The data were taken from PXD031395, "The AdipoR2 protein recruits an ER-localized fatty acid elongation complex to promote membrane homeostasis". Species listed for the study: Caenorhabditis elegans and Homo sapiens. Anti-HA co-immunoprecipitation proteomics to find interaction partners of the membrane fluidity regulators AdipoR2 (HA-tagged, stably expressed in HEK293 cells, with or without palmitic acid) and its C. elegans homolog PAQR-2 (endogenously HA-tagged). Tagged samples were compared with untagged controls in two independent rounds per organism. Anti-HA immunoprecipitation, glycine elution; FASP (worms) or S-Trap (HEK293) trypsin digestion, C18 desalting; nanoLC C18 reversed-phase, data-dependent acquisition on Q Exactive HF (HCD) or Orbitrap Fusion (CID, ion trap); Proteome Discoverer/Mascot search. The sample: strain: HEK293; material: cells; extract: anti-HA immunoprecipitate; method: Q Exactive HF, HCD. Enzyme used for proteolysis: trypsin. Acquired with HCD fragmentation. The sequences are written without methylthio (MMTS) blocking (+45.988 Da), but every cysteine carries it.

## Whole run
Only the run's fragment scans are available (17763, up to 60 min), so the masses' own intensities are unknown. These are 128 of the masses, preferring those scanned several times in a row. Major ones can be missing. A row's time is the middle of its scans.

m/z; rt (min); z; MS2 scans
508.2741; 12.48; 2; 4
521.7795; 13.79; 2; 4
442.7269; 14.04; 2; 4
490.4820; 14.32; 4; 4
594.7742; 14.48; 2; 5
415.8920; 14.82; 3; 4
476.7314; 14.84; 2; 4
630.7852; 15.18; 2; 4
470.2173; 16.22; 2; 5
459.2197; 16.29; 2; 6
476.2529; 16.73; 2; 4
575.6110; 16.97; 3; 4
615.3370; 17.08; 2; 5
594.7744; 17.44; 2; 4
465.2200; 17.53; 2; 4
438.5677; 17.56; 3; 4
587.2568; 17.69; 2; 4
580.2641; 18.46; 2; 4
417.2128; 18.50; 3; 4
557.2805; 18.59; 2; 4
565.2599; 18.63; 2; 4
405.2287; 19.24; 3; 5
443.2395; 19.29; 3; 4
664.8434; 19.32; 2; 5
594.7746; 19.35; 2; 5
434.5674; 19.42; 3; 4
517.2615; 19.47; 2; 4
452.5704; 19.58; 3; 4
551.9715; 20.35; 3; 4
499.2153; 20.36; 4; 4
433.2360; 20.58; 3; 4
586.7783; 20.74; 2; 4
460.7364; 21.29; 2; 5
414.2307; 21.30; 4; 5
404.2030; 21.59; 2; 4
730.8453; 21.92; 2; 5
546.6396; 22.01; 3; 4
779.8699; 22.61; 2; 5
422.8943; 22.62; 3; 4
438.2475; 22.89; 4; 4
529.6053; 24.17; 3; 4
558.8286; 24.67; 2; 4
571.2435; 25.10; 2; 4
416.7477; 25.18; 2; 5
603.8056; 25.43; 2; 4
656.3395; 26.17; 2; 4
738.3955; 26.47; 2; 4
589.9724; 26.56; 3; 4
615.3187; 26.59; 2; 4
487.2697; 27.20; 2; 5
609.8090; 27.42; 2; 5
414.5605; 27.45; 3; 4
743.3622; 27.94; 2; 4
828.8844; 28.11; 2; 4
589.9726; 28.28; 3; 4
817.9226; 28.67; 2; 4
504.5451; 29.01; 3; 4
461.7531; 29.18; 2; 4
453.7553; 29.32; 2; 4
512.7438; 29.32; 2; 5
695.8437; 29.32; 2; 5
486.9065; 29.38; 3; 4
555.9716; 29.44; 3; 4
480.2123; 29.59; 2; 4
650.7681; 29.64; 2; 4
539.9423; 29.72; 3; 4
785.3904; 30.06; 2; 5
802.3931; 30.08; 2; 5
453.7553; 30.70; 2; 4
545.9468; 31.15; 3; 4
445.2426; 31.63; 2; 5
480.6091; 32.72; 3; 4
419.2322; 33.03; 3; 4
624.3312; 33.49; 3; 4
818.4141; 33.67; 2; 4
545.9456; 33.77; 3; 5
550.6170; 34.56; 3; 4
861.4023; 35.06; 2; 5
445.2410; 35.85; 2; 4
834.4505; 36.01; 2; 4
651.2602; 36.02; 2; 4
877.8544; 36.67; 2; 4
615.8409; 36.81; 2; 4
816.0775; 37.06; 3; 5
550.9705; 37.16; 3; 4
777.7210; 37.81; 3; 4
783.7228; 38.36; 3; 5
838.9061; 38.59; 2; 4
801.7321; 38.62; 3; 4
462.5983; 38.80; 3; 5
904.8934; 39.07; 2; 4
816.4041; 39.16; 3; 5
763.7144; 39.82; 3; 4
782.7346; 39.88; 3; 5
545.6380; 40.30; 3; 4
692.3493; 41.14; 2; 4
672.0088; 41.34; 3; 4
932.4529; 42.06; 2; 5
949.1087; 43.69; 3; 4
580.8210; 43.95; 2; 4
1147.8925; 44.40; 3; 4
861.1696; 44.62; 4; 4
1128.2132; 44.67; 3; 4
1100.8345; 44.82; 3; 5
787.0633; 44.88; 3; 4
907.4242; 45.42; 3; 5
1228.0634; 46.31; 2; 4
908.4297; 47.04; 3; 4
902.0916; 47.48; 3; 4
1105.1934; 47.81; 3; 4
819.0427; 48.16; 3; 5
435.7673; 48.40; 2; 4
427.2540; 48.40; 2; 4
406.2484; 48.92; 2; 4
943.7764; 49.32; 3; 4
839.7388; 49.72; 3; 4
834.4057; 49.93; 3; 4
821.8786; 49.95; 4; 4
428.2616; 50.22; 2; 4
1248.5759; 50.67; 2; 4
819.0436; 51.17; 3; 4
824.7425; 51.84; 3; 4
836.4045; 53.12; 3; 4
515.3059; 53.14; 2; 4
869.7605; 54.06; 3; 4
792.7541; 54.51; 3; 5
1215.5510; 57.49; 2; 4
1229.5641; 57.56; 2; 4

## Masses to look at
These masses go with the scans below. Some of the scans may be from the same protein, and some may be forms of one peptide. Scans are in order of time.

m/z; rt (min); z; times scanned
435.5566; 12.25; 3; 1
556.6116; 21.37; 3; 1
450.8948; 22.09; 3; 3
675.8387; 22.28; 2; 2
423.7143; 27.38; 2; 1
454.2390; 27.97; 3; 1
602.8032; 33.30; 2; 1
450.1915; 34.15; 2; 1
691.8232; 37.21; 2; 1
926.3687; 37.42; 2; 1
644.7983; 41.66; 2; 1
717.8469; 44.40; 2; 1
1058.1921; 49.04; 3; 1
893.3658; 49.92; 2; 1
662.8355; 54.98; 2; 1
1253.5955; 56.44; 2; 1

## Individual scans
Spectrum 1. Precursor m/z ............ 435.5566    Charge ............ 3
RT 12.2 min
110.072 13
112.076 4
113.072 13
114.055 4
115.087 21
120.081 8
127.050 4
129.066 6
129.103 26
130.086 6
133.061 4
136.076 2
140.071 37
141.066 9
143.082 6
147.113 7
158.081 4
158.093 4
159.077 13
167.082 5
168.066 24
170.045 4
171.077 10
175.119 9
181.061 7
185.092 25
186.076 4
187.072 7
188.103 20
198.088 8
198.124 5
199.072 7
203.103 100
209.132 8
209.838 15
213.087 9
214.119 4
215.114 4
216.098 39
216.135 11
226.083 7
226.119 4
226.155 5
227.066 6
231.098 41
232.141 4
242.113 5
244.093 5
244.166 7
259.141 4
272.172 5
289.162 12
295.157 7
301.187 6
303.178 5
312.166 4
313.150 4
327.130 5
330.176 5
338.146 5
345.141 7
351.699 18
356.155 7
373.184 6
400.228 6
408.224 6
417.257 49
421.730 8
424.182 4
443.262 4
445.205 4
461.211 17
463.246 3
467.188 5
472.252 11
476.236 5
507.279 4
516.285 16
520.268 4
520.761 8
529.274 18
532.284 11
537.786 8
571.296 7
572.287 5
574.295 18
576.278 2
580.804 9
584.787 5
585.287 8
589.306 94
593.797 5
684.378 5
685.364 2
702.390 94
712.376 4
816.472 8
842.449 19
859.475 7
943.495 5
Best candidate: TENTR(+0.98)LGDNRK
How sure: 0.90
Peak assignments:
mz,ion
203.103,a2
589.306,y5
702.390,y6
417.257,y3
231.098,b2
216.098,int NT
129.103,y1-H2O
188.103,int NT-CO
842.449,y7-NH3
529.274,y9-NH3^2
351.699,y6^2
472.252,y8-NH3^2
532.284,y4
213.087,b2-H2O
421.730,y7-NH3^2
198.088,int NT-H2O
209.132,y3^2
537.786,y9^2
226.083,int EN-H2O
295.157,y5^2
571.296,y5-H2O
859.475,y7
345.141,b3
147.113,y1
400.228,y3-NH3
130.086,y1-NH3
373.184,int NTR(+0.98)
327.130,b3-H2O
684.378,y6-H2O
593.797,y10-NH3^2
943.495,y8-NH3
244.093,int EN
259.141,int TR(+0.98)
685.364,y6-NH3

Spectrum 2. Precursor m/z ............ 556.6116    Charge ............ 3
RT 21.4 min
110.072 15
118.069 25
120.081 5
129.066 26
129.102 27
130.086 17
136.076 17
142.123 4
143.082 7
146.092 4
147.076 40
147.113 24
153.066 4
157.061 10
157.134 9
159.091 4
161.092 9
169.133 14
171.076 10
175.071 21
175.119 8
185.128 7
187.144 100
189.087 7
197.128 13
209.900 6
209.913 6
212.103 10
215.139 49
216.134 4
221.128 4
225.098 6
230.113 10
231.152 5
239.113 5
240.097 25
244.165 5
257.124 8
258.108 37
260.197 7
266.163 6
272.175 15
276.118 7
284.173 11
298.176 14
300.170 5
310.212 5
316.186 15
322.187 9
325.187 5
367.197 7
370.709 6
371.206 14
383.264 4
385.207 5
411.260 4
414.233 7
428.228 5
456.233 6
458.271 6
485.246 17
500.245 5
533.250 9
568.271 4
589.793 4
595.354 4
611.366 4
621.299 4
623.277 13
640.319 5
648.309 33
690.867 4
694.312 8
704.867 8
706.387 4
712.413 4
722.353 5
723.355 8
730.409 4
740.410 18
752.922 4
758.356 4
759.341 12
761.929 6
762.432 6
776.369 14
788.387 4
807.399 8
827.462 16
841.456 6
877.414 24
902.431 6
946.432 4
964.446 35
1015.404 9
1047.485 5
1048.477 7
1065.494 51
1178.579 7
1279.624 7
Best candidate: SSTLTLTSTQYNSHK
How sure: 0.99
Peak assignments:
mz,ion
1065.494,y9
147.076,a2
258.108,b3-H2O
964.446,y8
648.309,y5
129.102,y1-H2O
147.113,y1
877.414,y7
175.071,b2
130.086,y1-NH3
136.076,imm(Y)
485.246,y4
316.186,int TLT
110.072,imm(H)
776.369,y6
298.176,int TLT-H2O
371.206,y3
759.341,y6-NH3
284.173,y2
157.061,b2-H2O
533.250,y9^2
276.118,b3
1279.624,y11
1178.579,y10
1048.477,y9-NH3
266.163,y2-H2O
640.319,y11^2
1047.485,y9-H2O
946.432,y8-H2O
589.793,y10^2
758.356,y6-H2O

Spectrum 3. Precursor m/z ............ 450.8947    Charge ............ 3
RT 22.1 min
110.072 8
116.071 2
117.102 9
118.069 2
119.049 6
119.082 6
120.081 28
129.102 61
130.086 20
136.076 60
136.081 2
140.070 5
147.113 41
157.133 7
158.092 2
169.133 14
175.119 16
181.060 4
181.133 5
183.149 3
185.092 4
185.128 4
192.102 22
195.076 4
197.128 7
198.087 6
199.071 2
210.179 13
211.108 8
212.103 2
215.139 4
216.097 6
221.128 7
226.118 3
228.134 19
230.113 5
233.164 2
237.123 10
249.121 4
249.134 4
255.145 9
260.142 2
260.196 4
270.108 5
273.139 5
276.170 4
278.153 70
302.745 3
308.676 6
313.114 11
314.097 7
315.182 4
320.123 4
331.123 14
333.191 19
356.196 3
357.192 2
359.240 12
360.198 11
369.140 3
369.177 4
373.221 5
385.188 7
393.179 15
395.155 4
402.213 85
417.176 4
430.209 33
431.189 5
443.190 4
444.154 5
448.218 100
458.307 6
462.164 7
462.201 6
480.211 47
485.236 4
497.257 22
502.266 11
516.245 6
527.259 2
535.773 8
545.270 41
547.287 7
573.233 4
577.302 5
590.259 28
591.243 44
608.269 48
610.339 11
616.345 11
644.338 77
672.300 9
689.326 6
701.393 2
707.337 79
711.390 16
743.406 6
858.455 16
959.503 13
Best candidate: KFGDPVVQSDMK
How sure: 0.99
Peak assignments:
mz,ion
448.218,b4
707.337,y6
644.338,b6
278.153,y2
129.102,y1-H2O
608.269,y5
480.211,y4
591.243,y5-NH3
545.270,b5
147.113,y1
430.209,b4-H2O
120.081,imm(F)
590.259,y5-H2O
130.086,y1-NH3
228.134,int VQ
333.191,b3
393.179,y3
331.123,int QSD
169.133,int PV-CO
616.345,a6
313.114,int QSD-H2O
197.128,int PV
462.164,int QSDM
743.406,b7
462.201,y4-H2O
689.326,y6-H2O
216.097,b4-NH3^2
431.189,b4-NH3
273.139,b5^2
270.108,int GDP
417.176,int FGDP
369.177,int GDPV
315.182,b3-H2O
320.123,int FGD
276.170,b2
158.092,b3-H2O^2
527.259,b5-H2O
260.142,y2-H2O

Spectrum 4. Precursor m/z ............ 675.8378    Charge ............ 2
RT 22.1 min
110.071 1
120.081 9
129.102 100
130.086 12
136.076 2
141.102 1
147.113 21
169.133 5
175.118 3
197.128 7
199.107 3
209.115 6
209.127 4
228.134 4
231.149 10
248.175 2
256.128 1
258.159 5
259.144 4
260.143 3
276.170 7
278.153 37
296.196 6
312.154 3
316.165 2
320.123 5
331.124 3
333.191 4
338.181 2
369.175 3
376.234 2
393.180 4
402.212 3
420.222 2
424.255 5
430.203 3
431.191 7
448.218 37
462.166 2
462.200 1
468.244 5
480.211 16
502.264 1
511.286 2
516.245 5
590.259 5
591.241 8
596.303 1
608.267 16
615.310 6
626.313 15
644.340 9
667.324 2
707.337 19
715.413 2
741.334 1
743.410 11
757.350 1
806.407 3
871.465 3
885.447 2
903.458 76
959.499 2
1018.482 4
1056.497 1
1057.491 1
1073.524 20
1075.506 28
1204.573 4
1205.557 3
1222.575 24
The same neutral mass as scan 3, at another charge and at about the same time. The peaks in common include that scan's b6, b7, y1, y2, y3, y4, y5 and y6.
Best candidate: KFGDPVVQSDMK
How sure: 0.99
Peak assignments:
mz,ion
129.102,y1-H2O
903.458,y8
448.218,b4
278.153,y2
1075.506,y10
1222.575,y11
147.113,y1
1073.524,b10
707.337,y6
608.267,y5
480.211,y4
626.313,int PVVQSD
130.086,y1-NH3
743.410,b7
120.081,imm(F)
644.340,b6
591.241,y5-NH3
431.191,b4-NH3
197.128,int PV
276.170,b2
296.196,int PVV
424.255,int PVVQ
590.259,y5-H2O
320.123,int FGD
258.159,b2-H2O
169.133,int PV-CO
393.180,y3
228.134,int VQ
1204.573,b11
259.144,b2-NH3
1018.482,y9
333.191,b3
260.143,y2-H2O
369.175,int GDPV
430.203,b4-H2O
331.124,int QSD
871.465,b8
806.407,y7
312.154,int DPV
1205.557,y11-NH3
667.324,p-NH3^2
511.286,int PVVQS
420.222,a4
248.175,a2
885.447,y8-H2O
316.165,b3-NH3
715.413,a7
462.166,int QSDM
462.200,y4-H2O
1057.491,y10-H2O
1056.497,b10-NH3

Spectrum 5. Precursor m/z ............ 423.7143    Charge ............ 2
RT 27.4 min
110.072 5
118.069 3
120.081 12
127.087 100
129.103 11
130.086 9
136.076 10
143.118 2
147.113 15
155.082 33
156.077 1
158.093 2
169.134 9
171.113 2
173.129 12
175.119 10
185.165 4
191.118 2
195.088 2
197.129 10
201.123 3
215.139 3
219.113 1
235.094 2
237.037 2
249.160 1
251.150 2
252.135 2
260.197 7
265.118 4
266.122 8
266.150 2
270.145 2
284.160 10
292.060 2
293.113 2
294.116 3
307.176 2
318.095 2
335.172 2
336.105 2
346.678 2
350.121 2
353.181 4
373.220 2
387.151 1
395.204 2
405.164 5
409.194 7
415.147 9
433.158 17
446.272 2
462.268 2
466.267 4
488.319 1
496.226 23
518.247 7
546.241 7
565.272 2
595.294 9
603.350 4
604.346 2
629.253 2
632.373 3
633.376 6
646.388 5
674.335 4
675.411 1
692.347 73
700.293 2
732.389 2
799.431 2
Best candidate: GPPVSCIK
How sure: 0.99
Peak assignments:
mz,ion
127.087,a2
692.347,y6
155.082,b2
496.226,y4
433.158,int PVSC
147.113,y1
129.103,y1-H2O
197.129,int PV
284.160,int PVS
595.294,y5
169.134,int PV-CO
130.086,y1-NH3
546.241,int PVSCI
260.197,y2
409.194,y3
674.335,y6-H2O
237.037,int SC
318.095,int VSC-H2O
336.105,int VSC
346.678,y6^2
252.135,b3
395.204,y7^2
266.150,int PVS-H2O
350.121,int SCI

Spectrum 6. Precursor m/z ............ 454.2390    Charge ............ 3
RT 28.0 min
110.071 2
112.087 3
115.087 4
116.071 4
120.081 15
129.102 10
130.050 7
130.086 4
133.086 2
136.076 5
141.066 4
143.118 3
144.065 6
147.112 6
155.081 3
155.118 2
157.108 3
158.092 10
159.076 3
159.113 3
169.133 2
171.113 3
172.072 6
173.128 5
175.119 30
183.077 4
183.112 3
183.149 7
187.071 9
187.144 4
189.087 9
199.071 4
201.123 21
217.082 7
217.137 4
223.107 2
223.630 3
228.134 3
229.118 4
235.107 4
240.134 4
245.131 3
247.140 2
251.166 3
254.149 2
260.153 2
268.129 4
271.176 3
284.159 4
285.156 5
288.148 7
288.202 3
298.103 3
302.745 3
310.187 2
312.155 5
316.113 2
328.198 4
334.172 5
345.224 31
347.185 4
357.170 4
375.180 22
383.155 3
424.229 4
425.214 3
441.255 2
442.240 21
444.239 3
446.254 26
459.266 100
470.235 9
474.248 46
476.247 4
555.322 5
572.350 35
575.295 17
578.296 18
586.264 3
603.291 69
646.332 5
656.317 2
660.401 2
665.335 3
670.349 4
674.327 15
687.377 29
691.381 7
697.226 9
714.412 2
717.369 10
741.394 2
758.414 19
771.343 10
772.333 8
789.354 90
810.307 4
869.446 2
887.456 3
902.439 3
Best candidate: RMSVEADINGLR
How sure: 0.99
Peak assignments:
mz,ion
459.266,y4
789.354,b7
603.291,b5
474.248,b4
572.350,y5
345.224,y3
175.119,y1
687.377,y6
446.254,a4
375.180,b3
442.240,y4-NH3
201.123,int VE-CO
758.414,y7
575.295,a5
674.327,b6
771.343,b7-H2O
158.092,y1-NH3
187.071,int AD
772.333,b7-NH3
288.148,b2
172.072,int NG
285.156,int ING
646.332,a6
555.322,y5-NH3
670.349,y6-NH3
328.198,y3-NH3
229.118,int VE
357.170,b3-H2O
347.185,a3
159.076,int AD-CO
586.264,b5-NH3
157.108,y1-H2O
112.087,imm(R-NH3)
271.176,y2-NH3
143.118,int GL-CO
288.202,y2
902.439,b8
298.103,int EAD-H2O
887.456,y8
228.134,int IN
171.113,int GL
741.394,y7-NH3
441.255,y4-H2O
869.446,y8-H2O
656.317,b6-H2O
260.153,a2
316.113,int EAD

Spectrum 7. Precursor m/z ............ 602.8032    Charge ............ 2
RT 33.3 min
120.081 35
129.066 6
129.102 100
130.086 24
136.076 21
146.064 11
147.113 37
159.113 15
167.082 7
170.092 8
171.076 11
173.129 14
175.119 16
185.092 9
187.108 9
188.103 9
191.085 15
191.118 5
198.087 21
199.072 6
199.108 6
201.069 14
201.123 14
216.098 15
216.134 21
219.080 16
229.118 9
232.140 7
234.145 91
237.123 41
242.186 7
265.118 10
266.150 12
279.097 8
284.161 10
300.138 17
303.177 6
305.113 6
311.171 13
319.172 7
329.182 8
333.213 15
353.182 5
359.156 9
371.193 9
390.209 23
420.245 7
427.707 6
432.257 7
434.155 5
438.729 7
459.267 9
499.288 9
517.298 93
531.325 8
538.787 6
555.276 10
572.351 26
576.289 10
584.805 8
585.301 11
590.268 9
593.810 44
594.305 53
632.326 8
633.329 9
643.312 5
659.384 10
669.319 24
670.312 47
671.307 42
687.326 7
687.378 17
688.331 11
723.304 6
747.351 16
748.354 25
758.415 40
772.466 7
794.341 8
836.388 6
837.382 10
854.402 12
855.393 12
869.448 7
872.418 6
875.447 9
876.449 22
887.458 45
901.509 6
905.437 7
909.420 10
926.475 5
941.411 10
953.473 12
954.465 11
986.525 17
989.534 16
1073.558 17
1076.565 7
Against scan 6, this peptide measures about 156.10 Da lighter. Shared peaks include that scan's y1, y4, y5, y6, y7 and y8. Shifted by that mass: scan 6's b3 to 219.080 (b2 here).
Best candidate: MSVEADINGLR
How sure: 0.99
Peak assignments:
mz,ion
887.458,y8
758.415,y7
572.351,y5
1073.558,y10
687.378,y6
986.525,y9
300.138,b3-H2O
175.119,y1
219.080,b2
191.085,a2
201.069,b2-H2O
459.267,y4
869.448,y8-H2O

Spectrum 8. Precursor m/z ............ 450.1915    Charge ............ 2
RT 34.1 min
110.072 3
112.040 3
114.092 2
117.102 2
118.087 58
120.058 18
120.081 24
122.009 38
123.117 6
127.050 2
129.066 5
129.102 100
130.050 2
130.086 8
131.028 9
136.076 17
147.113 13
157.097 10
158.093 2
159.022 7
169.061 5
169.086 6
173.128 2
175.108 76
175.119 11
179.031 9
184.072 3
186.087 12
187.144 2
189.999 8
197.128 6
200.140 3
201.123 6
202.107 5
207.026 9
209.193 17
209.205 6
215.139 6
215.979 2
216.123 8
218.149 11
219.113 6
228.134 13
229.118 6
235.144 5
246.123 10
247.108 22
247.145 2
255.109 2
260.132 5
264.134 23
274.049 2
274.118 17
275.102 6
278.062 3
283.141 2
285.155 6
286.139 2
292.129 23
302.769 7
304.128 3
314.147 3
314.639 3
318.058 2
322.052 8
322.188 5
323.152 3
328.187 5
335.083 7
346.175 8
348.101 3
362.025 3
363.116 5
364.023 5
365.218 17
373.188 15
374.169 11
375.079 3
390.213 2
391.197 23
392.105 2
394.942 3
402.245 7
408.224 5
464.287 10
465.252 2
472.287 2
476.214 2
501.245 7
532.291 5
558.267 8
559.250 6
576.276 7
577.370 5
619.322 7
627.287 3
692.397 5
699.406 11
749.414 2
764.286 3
Best candidate: QYVQGCGV
How sure: 0.98
Peak assignments:
mz,ion
175.108,y2
118.087,y1
292.129,b2
264.134,a2
391.197,b3
274.118,b2-H2O
136.076,imm(Y)
373.188,b3-H2O
374.169,b3-NH3
157.097,y2-H2O
558.267,b5-H2O
576.276,b5
501.245,b4-H2O
335.083,int QGC
559.250,b5-NH3
285.155,int VQG
275.102,b2-NH3
363.116,y4-H2O
764.286,b7-H2O
392.105,int QGCG

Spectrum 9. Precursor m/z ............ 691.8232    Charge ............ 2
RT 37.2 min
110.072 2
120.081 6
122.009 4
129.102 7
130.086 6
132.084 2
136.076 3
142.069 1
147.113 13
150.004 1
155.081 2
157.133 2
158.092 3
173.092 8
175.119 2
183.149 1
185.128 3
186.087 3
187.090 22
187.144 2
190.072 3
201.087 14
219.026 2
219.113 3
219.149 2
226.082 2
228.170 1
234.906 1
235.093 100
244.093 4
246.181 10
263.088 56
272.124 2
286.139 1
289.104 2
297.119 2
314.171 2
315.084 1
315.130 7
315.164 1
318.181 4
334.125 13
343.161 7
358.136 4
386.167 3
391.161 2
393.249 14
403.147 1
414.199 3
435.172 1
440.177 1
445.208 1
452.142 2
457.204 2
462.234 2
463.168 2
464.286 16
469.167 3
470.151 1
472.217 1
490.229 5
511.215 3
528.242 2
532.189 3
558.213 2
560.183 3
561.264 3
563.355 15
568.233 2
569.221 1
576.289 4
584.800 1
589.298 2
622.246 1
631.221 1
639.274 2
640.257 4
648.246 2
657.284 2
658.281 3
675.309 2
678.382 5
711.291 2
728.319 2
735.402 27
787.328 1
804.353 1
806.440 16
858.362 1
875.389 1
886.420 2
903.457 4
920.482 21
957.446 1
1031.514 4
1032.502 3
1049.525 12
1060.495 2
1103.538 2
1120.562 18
Best candidate: CLAENAGDVAFVK
How sure: 0.99
Peak assignments:
mz,ion
235.093,a2
263.088,b2
735.402,y7
920.482,y9
1120.562,y11
806.440,y8
464.286,y4
563.355,y5
393.249,y3
201.087,int AE
334.125,b3
147.113,y1
1049.525,y10
246.181,y2
173.092,int AE-CO
129.102,y1-H2O
315.130,int AEN
343.161,int AGDV
120.081,imm(F)
130.086,y1-NH3
678.382,y6
903.457,y9-NH3
1031.514,y10-H2O
244.093,int EN
318.181,int VAF
358.136,int NAGD
122.009,a1
185.128,int LA
1032.502,y10-NH3
219.113,int AF
186.087,int NA
386.167,int AENA
560.183,b5-NH3
158.092,int NA-CO
297.119,int AEN-H2O
226.082,int EN-H2O
272.124,int GDV
1103.538,y11-NH3
157.133,int LA-CO
463.168,b4
314.171,int LAE
648.246,b6
435.172,a4
631.221,b6-NH3
286.139,int DVA
228.170,y2-H2O

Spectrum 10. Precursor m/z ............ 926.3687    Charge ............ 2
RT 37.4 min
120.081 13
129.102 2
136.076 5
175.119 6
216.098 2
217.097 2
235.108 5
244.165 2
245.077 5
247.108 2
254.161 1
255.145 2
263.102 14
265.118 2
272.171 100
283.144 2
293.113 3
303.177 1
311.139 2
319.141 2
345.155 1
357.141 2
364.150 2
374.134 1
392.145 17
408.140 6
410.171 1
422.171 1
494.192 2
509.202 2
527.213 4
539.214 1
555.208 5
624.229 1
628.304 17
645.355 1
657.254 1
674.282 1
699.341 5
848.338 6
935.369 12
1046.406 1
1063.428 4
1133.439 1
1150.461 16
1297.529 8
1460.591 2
Best candidate: FDEYFSQSCAPGSDPR
How sure: 0.99
Peak assignments:
mz,ion
272.171,y2
392.145,b3
628.304,y6
1150.461,y11
263.102,b2
120.081,imm(F)
935.369,y9
1297.529,y12
408.140,int DEY
175.119,y1
848.338,y8
235.108,a2
555.208,b4
699.341,y7
136.076,imm(Y)
245.077,int DE
1063.428,y10
527.213,a4
293.113,int EY
283.144,int YF-CO
311.139,int YF
265.118,int EY-CO
357.141,int PGSD
255.145,y2-NH3
1460.591,y13
364.150,a3
216.098,int SQ
254.161,y2-H2O
1046.406,y10-NH3
1133.439,y11-NH3
374.134,b3-H2O

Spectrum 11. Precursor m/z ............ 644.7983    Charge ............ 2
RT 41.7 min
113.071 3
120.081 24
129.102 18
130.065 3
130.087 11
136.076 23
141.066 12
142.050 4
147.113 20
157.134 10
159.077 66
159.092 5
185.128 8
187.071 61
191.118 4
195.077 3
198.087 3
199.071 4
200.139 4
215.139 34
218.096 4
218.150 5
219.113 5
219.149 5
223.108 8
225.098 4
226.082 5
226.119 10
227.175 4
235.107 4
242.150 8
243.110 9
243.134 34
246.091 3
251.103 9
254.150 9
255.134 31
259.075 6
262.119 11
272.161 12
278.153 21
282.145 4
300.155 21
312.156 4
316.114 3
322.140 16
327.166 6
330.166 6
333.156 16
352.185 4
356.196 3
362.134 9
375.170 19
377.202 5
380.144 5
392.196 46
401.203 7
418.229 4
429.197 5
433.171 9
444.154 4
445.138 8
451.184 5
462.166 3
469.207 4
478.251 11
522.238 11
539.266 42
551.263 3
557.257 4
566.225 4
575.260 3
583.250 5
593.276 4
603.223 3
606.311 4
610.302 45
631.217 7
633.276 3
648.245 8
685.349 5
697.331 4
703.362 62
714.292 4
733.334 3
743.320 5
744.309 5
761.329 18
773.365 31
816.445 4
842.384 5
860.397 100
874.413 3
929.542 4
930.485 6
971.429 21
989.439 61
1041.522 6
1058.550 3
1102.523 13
Best candidate: N(+0.98)ALESYAFNMK
How sure: 0.98
Peak assignments:
mz,ion
860.397,y7
159.077,a2
187.071,b2
989.439,y8
392.196,y3
610.302,y5
539.266,y4
215.139,int LE-CO
243.134,int LE
773.365,y6
120.081,imm(F)
136.076,imm(Y)
971.429,y8-H2O
278.153,y2
300.155,b3
147.113,y1
375.170,y3-NH3
129.102,y1-H2O
333.156,int AFN
322.140,int SYA
1102.523,y9
272.161,a3
262.119,int FN
130.087,y1-NH3
522.238,y4-NH3
157.134,int AL-CO
251.103,int SY
362.134,int ESY-H2O
185.128,int AL
223.108,int SY-CO
401.203,a4
330.166,int LES
429.197,b4
451.184,int ESYA
842.384,y7-H2O
380.144,int ESY
219.113,int AF
593.276,y5-NH3
191.118,int AF-CO
218.096,int NM-CO
282.145,b3-H2O
235.107,int YA
312.156,int LES-H2O
469.207,int SYAF
246.091,int NM

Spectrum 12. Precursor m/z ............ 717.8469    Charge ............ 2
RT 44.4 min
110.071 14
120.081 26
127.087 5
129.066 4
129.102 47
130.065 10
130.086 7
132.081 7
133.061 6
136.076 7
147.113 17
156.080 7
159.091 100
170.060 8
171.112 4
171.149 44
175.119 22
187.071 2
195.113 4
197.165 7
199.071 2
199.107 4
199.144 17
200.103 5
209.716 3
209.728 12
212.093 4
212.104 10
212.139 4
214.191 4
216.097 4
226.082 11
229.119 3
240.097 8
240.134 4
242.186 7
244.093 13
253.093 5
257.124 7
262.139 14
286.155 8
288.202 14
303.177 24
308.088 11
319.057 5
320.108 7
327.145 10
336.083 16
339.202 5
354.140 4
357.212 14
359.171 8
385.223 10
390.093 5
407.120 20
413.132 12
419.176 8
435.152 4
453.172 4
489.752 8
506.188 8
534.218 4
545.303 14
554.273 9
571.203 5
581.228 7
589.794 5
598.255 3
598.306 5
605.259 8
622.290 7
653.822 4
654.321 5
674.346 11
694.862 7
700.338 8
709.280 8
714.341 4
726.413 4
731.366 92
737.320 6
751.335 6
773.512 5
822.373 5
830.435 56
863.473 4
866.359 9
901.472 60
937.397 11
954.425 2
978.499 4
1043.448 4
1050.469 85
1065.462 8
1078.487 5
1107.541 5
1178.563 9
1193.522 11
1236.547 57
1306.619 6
Best candidate: VVWCAVGEQELR
How sure: 0.99
Peak assignments:
mz,ion
159.091,imm(W)
731.366,y6
1050.469,y9
901.472,y8
1236.547,y10
830.435,y7
171.149,a2
175.119,y1
407.120,int WCA
199.144,b2
336.083,int WC
545.303,y4
288.202,y2
308.088,int WC-CO
674.346,y5
385.223,b3
605.259,b5
506.188,int VWCA
286.155,int VW
320.108,int CAV
435.152,int VWC
714.341,y6-NH3
171.112,int AV
534.218,b4
187.071,int GE

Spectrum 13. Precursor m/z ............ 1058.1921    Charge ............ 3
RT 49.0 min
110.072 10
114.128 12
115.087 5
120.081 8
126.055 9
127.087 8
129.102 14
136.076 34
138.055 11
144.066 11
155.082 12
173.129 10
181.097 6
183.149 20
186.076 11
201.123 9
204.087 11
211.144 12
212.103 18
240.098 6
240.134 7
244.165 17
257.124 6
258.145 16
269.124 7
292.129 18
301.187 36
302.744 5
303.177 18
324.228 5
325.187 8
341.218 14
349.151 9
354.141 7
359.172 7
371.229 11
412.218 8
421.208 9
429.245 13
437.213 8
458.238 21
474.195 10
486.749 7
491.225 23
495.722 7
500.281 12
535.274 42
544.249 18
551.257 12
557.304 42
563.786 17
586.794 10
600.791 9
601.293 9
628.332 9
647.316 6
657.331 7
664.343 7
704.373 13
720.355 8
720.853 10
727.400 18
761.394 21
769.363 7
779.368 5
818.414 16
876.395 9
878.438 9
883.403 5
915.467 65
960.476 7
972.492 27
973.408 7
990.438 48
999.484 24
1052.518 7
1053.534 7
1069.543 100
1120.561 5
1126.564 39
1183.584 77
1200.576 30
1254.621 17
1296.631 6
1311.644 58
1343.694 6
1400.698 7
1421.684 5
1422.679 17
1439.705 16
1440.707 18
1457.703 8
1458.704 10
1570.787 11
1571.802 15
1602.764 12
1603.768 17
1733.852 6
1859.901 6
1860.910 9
Best candidate: KELEQVCNPIISGLYQGAGGPGPGGFGAQGPK
How sure: 0.99
Peak assignments:
mz,ion
1069.543,y12
1183.584,y14
915.467,y10
1311.644,y16
990.438,b8
535.274,y12^2
557.304,y6
1126.564,y13
301.187,y3
136.076,imm(Y)
1200.576,b10
972.492,y11
761.394,y8
458.238,y10^2
183.149,int PI-CO
292.129,int YQ
1440.707,y17+i
212.103,int NP
544.249,b9^2
727.400,b6
1422.679,y17-NH3
563.786,y13^2
1603.768,y18+i
1254.621,y15
244.165,y2
818.414,y9
258.145,b2
1439.705,y17
1571.802,b14+i
129.102,y1-H2O
704.373,y7
429.245,y4
155.082,int GP
1602.764,y18
211.144,int PI
371.229,b3
1570.787,b14
1458.704,b13+i
173.129,int IS-CO
720.853,b13-NH3^2
628.332,b5
201.123,int IS
421.208,int SGLY
876.395,b7
601.293,b10^2+i
349.151,int YQG
1860.910,y21+i
600.791,b10^2
127.087,int GP-CO
120.081,imm(F)
720.355,y17^2
1457.703,b13
325.187,int NPI
412.218,y4-NH3
495.722,b8^2
1052.518,b20^2
269.124,int GGPG
240.134,b2-H2O
657.331,b11^2
1400.698,b12
359.172,int PGGF
486.749,y11^2
973.408,b8-NH3
1733.852,b15
257.124,int QGA
1859.901,y21
1296.631,b11-NH3
324.228,int PII

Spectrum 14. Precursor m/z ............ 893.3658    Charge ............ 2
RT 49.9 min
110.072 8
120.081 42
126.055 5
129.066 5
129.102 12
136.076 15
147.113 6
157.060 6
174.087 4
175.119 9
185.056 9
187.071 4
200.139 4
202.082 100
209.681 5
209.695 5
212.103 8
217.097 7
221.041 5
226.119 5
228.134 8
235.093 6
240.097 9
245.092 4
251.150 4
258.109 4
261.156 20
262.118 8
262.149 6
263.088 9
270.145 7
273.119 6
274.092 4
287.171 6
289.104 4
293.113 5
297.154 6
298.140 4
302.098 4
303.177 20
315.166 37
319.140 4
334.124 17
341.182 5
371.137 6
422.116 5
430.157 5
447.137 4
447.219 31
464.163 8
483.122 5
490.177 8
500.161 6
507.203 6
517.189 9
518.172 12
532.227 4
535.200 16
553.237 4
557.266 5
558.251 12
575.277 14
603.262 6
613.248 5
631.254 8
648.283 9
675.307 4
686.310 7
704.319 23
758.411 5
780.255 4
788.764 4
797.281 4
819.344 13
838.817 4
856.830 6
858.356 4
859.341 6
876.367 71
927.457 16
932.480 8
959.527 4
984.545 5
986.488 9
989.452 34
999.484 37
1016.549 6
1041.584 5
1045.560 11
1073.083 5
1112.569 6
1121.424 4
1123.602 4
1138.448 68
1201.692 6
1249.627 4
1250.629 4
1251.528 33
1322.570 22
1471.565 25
Best candidate: SNLCALCIGDEQGENK
How sure: 0.99
Peak assignments:
mz,ion
202.082,b2
876.367,y8
1138.448,y10
315.166,b3
989.452,y9
1251.528,y11
447.219,y4
1471.565,y13
704.319,y6
1322.570,y12
261.156,y2
334.124,int LCA
535.200,b5
575.277,y5
819.344,y7
558.251,y5-NH3
129.102,y1-H2O
518.172,b5-NH3
240.097,int EQ-H2O
185.056,b2-NH3
648.283,b6
263.088,int LC
517.189,b5-H2O
228.134,int NL
631.254,b6-NH3
464.163,b4
686.310,y6-H2O
859.341,y8-NH3
507.203,a5
147.113,y1
297.154,b3-H2O
235.093,int LC-CO
287.171,a3
221.041,int CA
483.122,int CALC
430.157,int GDEQ
557.266,y5-H2O
200.139,int NL-CO
447.137,b4-NH3
1121.424,y10-NH3
298.140,b3-NH3
780.255,b7-NH3
858.356,y8-H2O
302.098,int GDE
187.071,int GE
797.281,b7
174.087,a2
258.109,int EQ

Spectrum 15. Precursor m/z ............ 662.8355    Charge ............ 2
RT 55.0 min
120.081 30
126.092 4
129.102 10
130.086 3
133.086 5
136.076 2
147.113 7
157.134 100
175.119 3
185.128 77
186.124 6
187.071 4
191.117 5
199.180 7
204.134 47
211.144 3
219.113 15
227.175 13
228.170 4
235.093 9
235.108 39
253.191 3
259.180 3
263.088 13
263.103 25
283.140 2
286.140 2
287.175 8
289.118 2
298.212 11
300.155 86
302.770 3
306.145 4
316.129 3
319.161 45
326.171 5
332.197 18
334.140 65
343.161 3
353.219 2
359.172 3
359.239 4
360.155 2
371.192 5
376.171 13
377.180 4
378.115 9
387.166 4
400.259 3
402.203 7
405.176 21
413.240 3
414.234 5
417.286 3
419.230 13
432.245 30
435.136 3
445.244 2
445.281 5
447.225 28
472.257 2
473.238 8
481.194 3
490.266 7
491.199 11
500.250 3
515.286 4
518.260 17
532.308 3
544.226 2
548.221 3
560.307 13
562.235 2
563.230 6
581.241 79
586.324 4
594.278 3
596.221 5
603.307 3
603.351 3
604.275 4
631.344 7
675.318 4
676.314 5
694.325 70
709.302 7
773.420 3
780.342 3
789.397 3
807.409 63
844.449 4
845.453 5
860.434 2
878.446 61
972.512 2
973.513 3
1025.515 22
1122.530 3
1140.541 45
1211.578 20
Best candidate: LADFALLCLDGK
How sure: 0.99
Peak assignments:
mz,ion
157.134,a2
300.155,b3
581.241,y5
185.128,b2
694.325,y6
334.140,int ADF
807.409,y7
878.446,y8
204.134,y2
319.161,y3
1140.541,y10
235.108,int DF-CO
432.245,y4
120.081,imm(F)
447.225,b4
263.103,int DF
1025.515,y9
405.176,int ADFA
1211.578,y11
332.197,int FAL
518.260,b5
219.113,int FA
227.175,int LL
376.171,int LLC
263.088,int LC
419.230,a4
298.212,int ALL
491.199,int LCLD
129.102,y1-H2O
378.115,int CLD
235.093,int LC-CO
490.266,a5
147.113,y1
631.344,b6
199.180,int LL-CO
186.124,y2-H2O
563.230,y5-H2O
191.117,int FA-CO
414.234,y4-H2O
676.314,y6-H2O
445.281,int FALL
187.071,int AD
130.086,y1-NH3
1122.530,y10-H2O
435.136,int CLDG
603.351,a6
789.397,y7-H2O
500.250,b5-H2O
860.434,y8-H2O
286.140,int LDG

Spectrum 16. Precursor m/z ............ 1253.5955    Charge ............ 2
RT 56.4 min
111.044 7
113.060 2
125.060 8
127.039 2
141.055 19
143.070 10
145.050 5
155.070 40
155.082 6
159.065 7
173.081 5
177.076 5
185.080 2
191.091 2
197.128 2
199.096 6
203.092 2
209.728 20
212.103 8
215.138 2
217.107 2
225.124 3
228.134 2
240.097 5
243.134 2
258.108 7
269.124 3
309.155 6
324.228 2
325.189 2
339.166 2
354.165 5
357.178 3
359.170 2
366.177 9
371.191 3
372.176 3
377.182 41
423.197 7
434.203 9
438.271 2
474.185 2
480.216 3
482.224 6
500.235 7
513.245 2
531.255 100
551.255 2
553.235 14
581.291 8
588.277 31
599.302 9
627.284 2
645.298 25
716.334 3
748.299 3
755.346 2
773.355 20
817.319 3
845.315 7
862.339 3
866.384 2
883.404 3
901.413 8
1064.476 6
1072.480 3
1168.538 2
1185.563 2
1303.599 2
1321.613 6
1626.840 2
Best candidate: ELEQVCNPIISGLYQGAGGPGPGGF
How sure: 0.99
Peak assignments:
mz,ion
531.255,y6
377.182,y4
588.277,y7
645.298,y8
773.355,y10
599.302,b5
434.203,y5
366.177,int PGPGG
212.103,int NP
581.291,b5-H2O
901.413,y11
258.108,int EQ
845.315,b7-NH3
500.235,b4
482.224,b4-H2O
309.155,int GPGP
155.082,int GP
1064.476,y12
1321.613,y15
240.097,int EQ-H2O
354.165,b3-H2O
371.191,int LEQ
1072.480,b9
862.339,b7
372.176,b3
716.334,y9
269.124,int GGPG
357.178,int EQV
748.299,b6
225.124,b2-H2O
1185.563,b10
339.166,int EQV-H2O
474.185,int CNPI
228.134,int QV
438.271,int NPII
243.134,b2
215.138,a2
1303.599,y15-H2O
1168.538,b10-NH3
359.170,y4-H2O
325.189,int NPI
324.228,int PII

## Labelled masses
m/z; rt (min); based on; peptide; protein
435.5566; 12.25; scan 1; TENTR(+0.98)LGDNRK; FLG, a contaminant
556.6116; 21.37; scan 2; SSTLTLTSTQYNSHK; -
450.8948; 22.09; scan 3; KFGDPVVQSDMK; HSPA1A
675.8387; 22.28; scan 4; KFGDPVVQSDMK; HSPA1A
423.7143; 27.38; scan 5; GPPVSCIK; LTF
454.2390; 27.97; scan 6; RMSVEADINGLR; KRT14 (or a close relative), a contaminant
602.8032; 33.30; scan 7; MSVEADINGLR; KRT14 (or a close relative), a contaminant
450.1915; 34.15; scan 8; QYVQGCGV; LYZ
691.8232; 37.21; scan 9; CLAENAGDVAFVK; LTF
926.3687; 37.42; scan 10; FDEYFSQSCAPGSDPR; LTF
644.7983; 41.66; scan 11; N(+0.98)ALESYAFNMK; HSPA1A (or a close relative)
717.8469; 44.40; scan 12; VVWCAVGEQELR; LTF
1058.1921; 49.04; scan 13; KELEQVCNPIISGLYQGAGGPGPGGFGAQGPK; HSPA1A
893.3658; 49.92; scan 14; SNLCALCIGDEQGENK; LTF
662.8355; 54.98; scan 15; LADFALLCLDGK; LTF
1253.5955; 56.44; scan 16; ELEQVCNPIISGLYQGAGGPGPGGF; HSPA1A

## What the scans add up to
- Scans 3, 4, 11, 13 and 16: 4 peptides of Heat shock 70 kDa protein 1A (HSPA1A, P0DMV8). These scans cover residues 77-88, 540-550 and 597-628 of its 641 residues. 1 of the peptides could also come from a close relative.
- Scans 5, 9, 10, 12, 14 and 15: 6 peptides of Lactotransferrin (LTF, P02788). These scans cover residues 50-57, 364-375, 504-535, 553-565 and 587-598 of its 710 residues.
- Scans 6 and 7: 2 peptides of Keratin, type I cytoskeletal 14 (KRT14, P02533), a common contaminant. These scans cover residues 211-222 of its 472 residues. Each could also come from a close relative.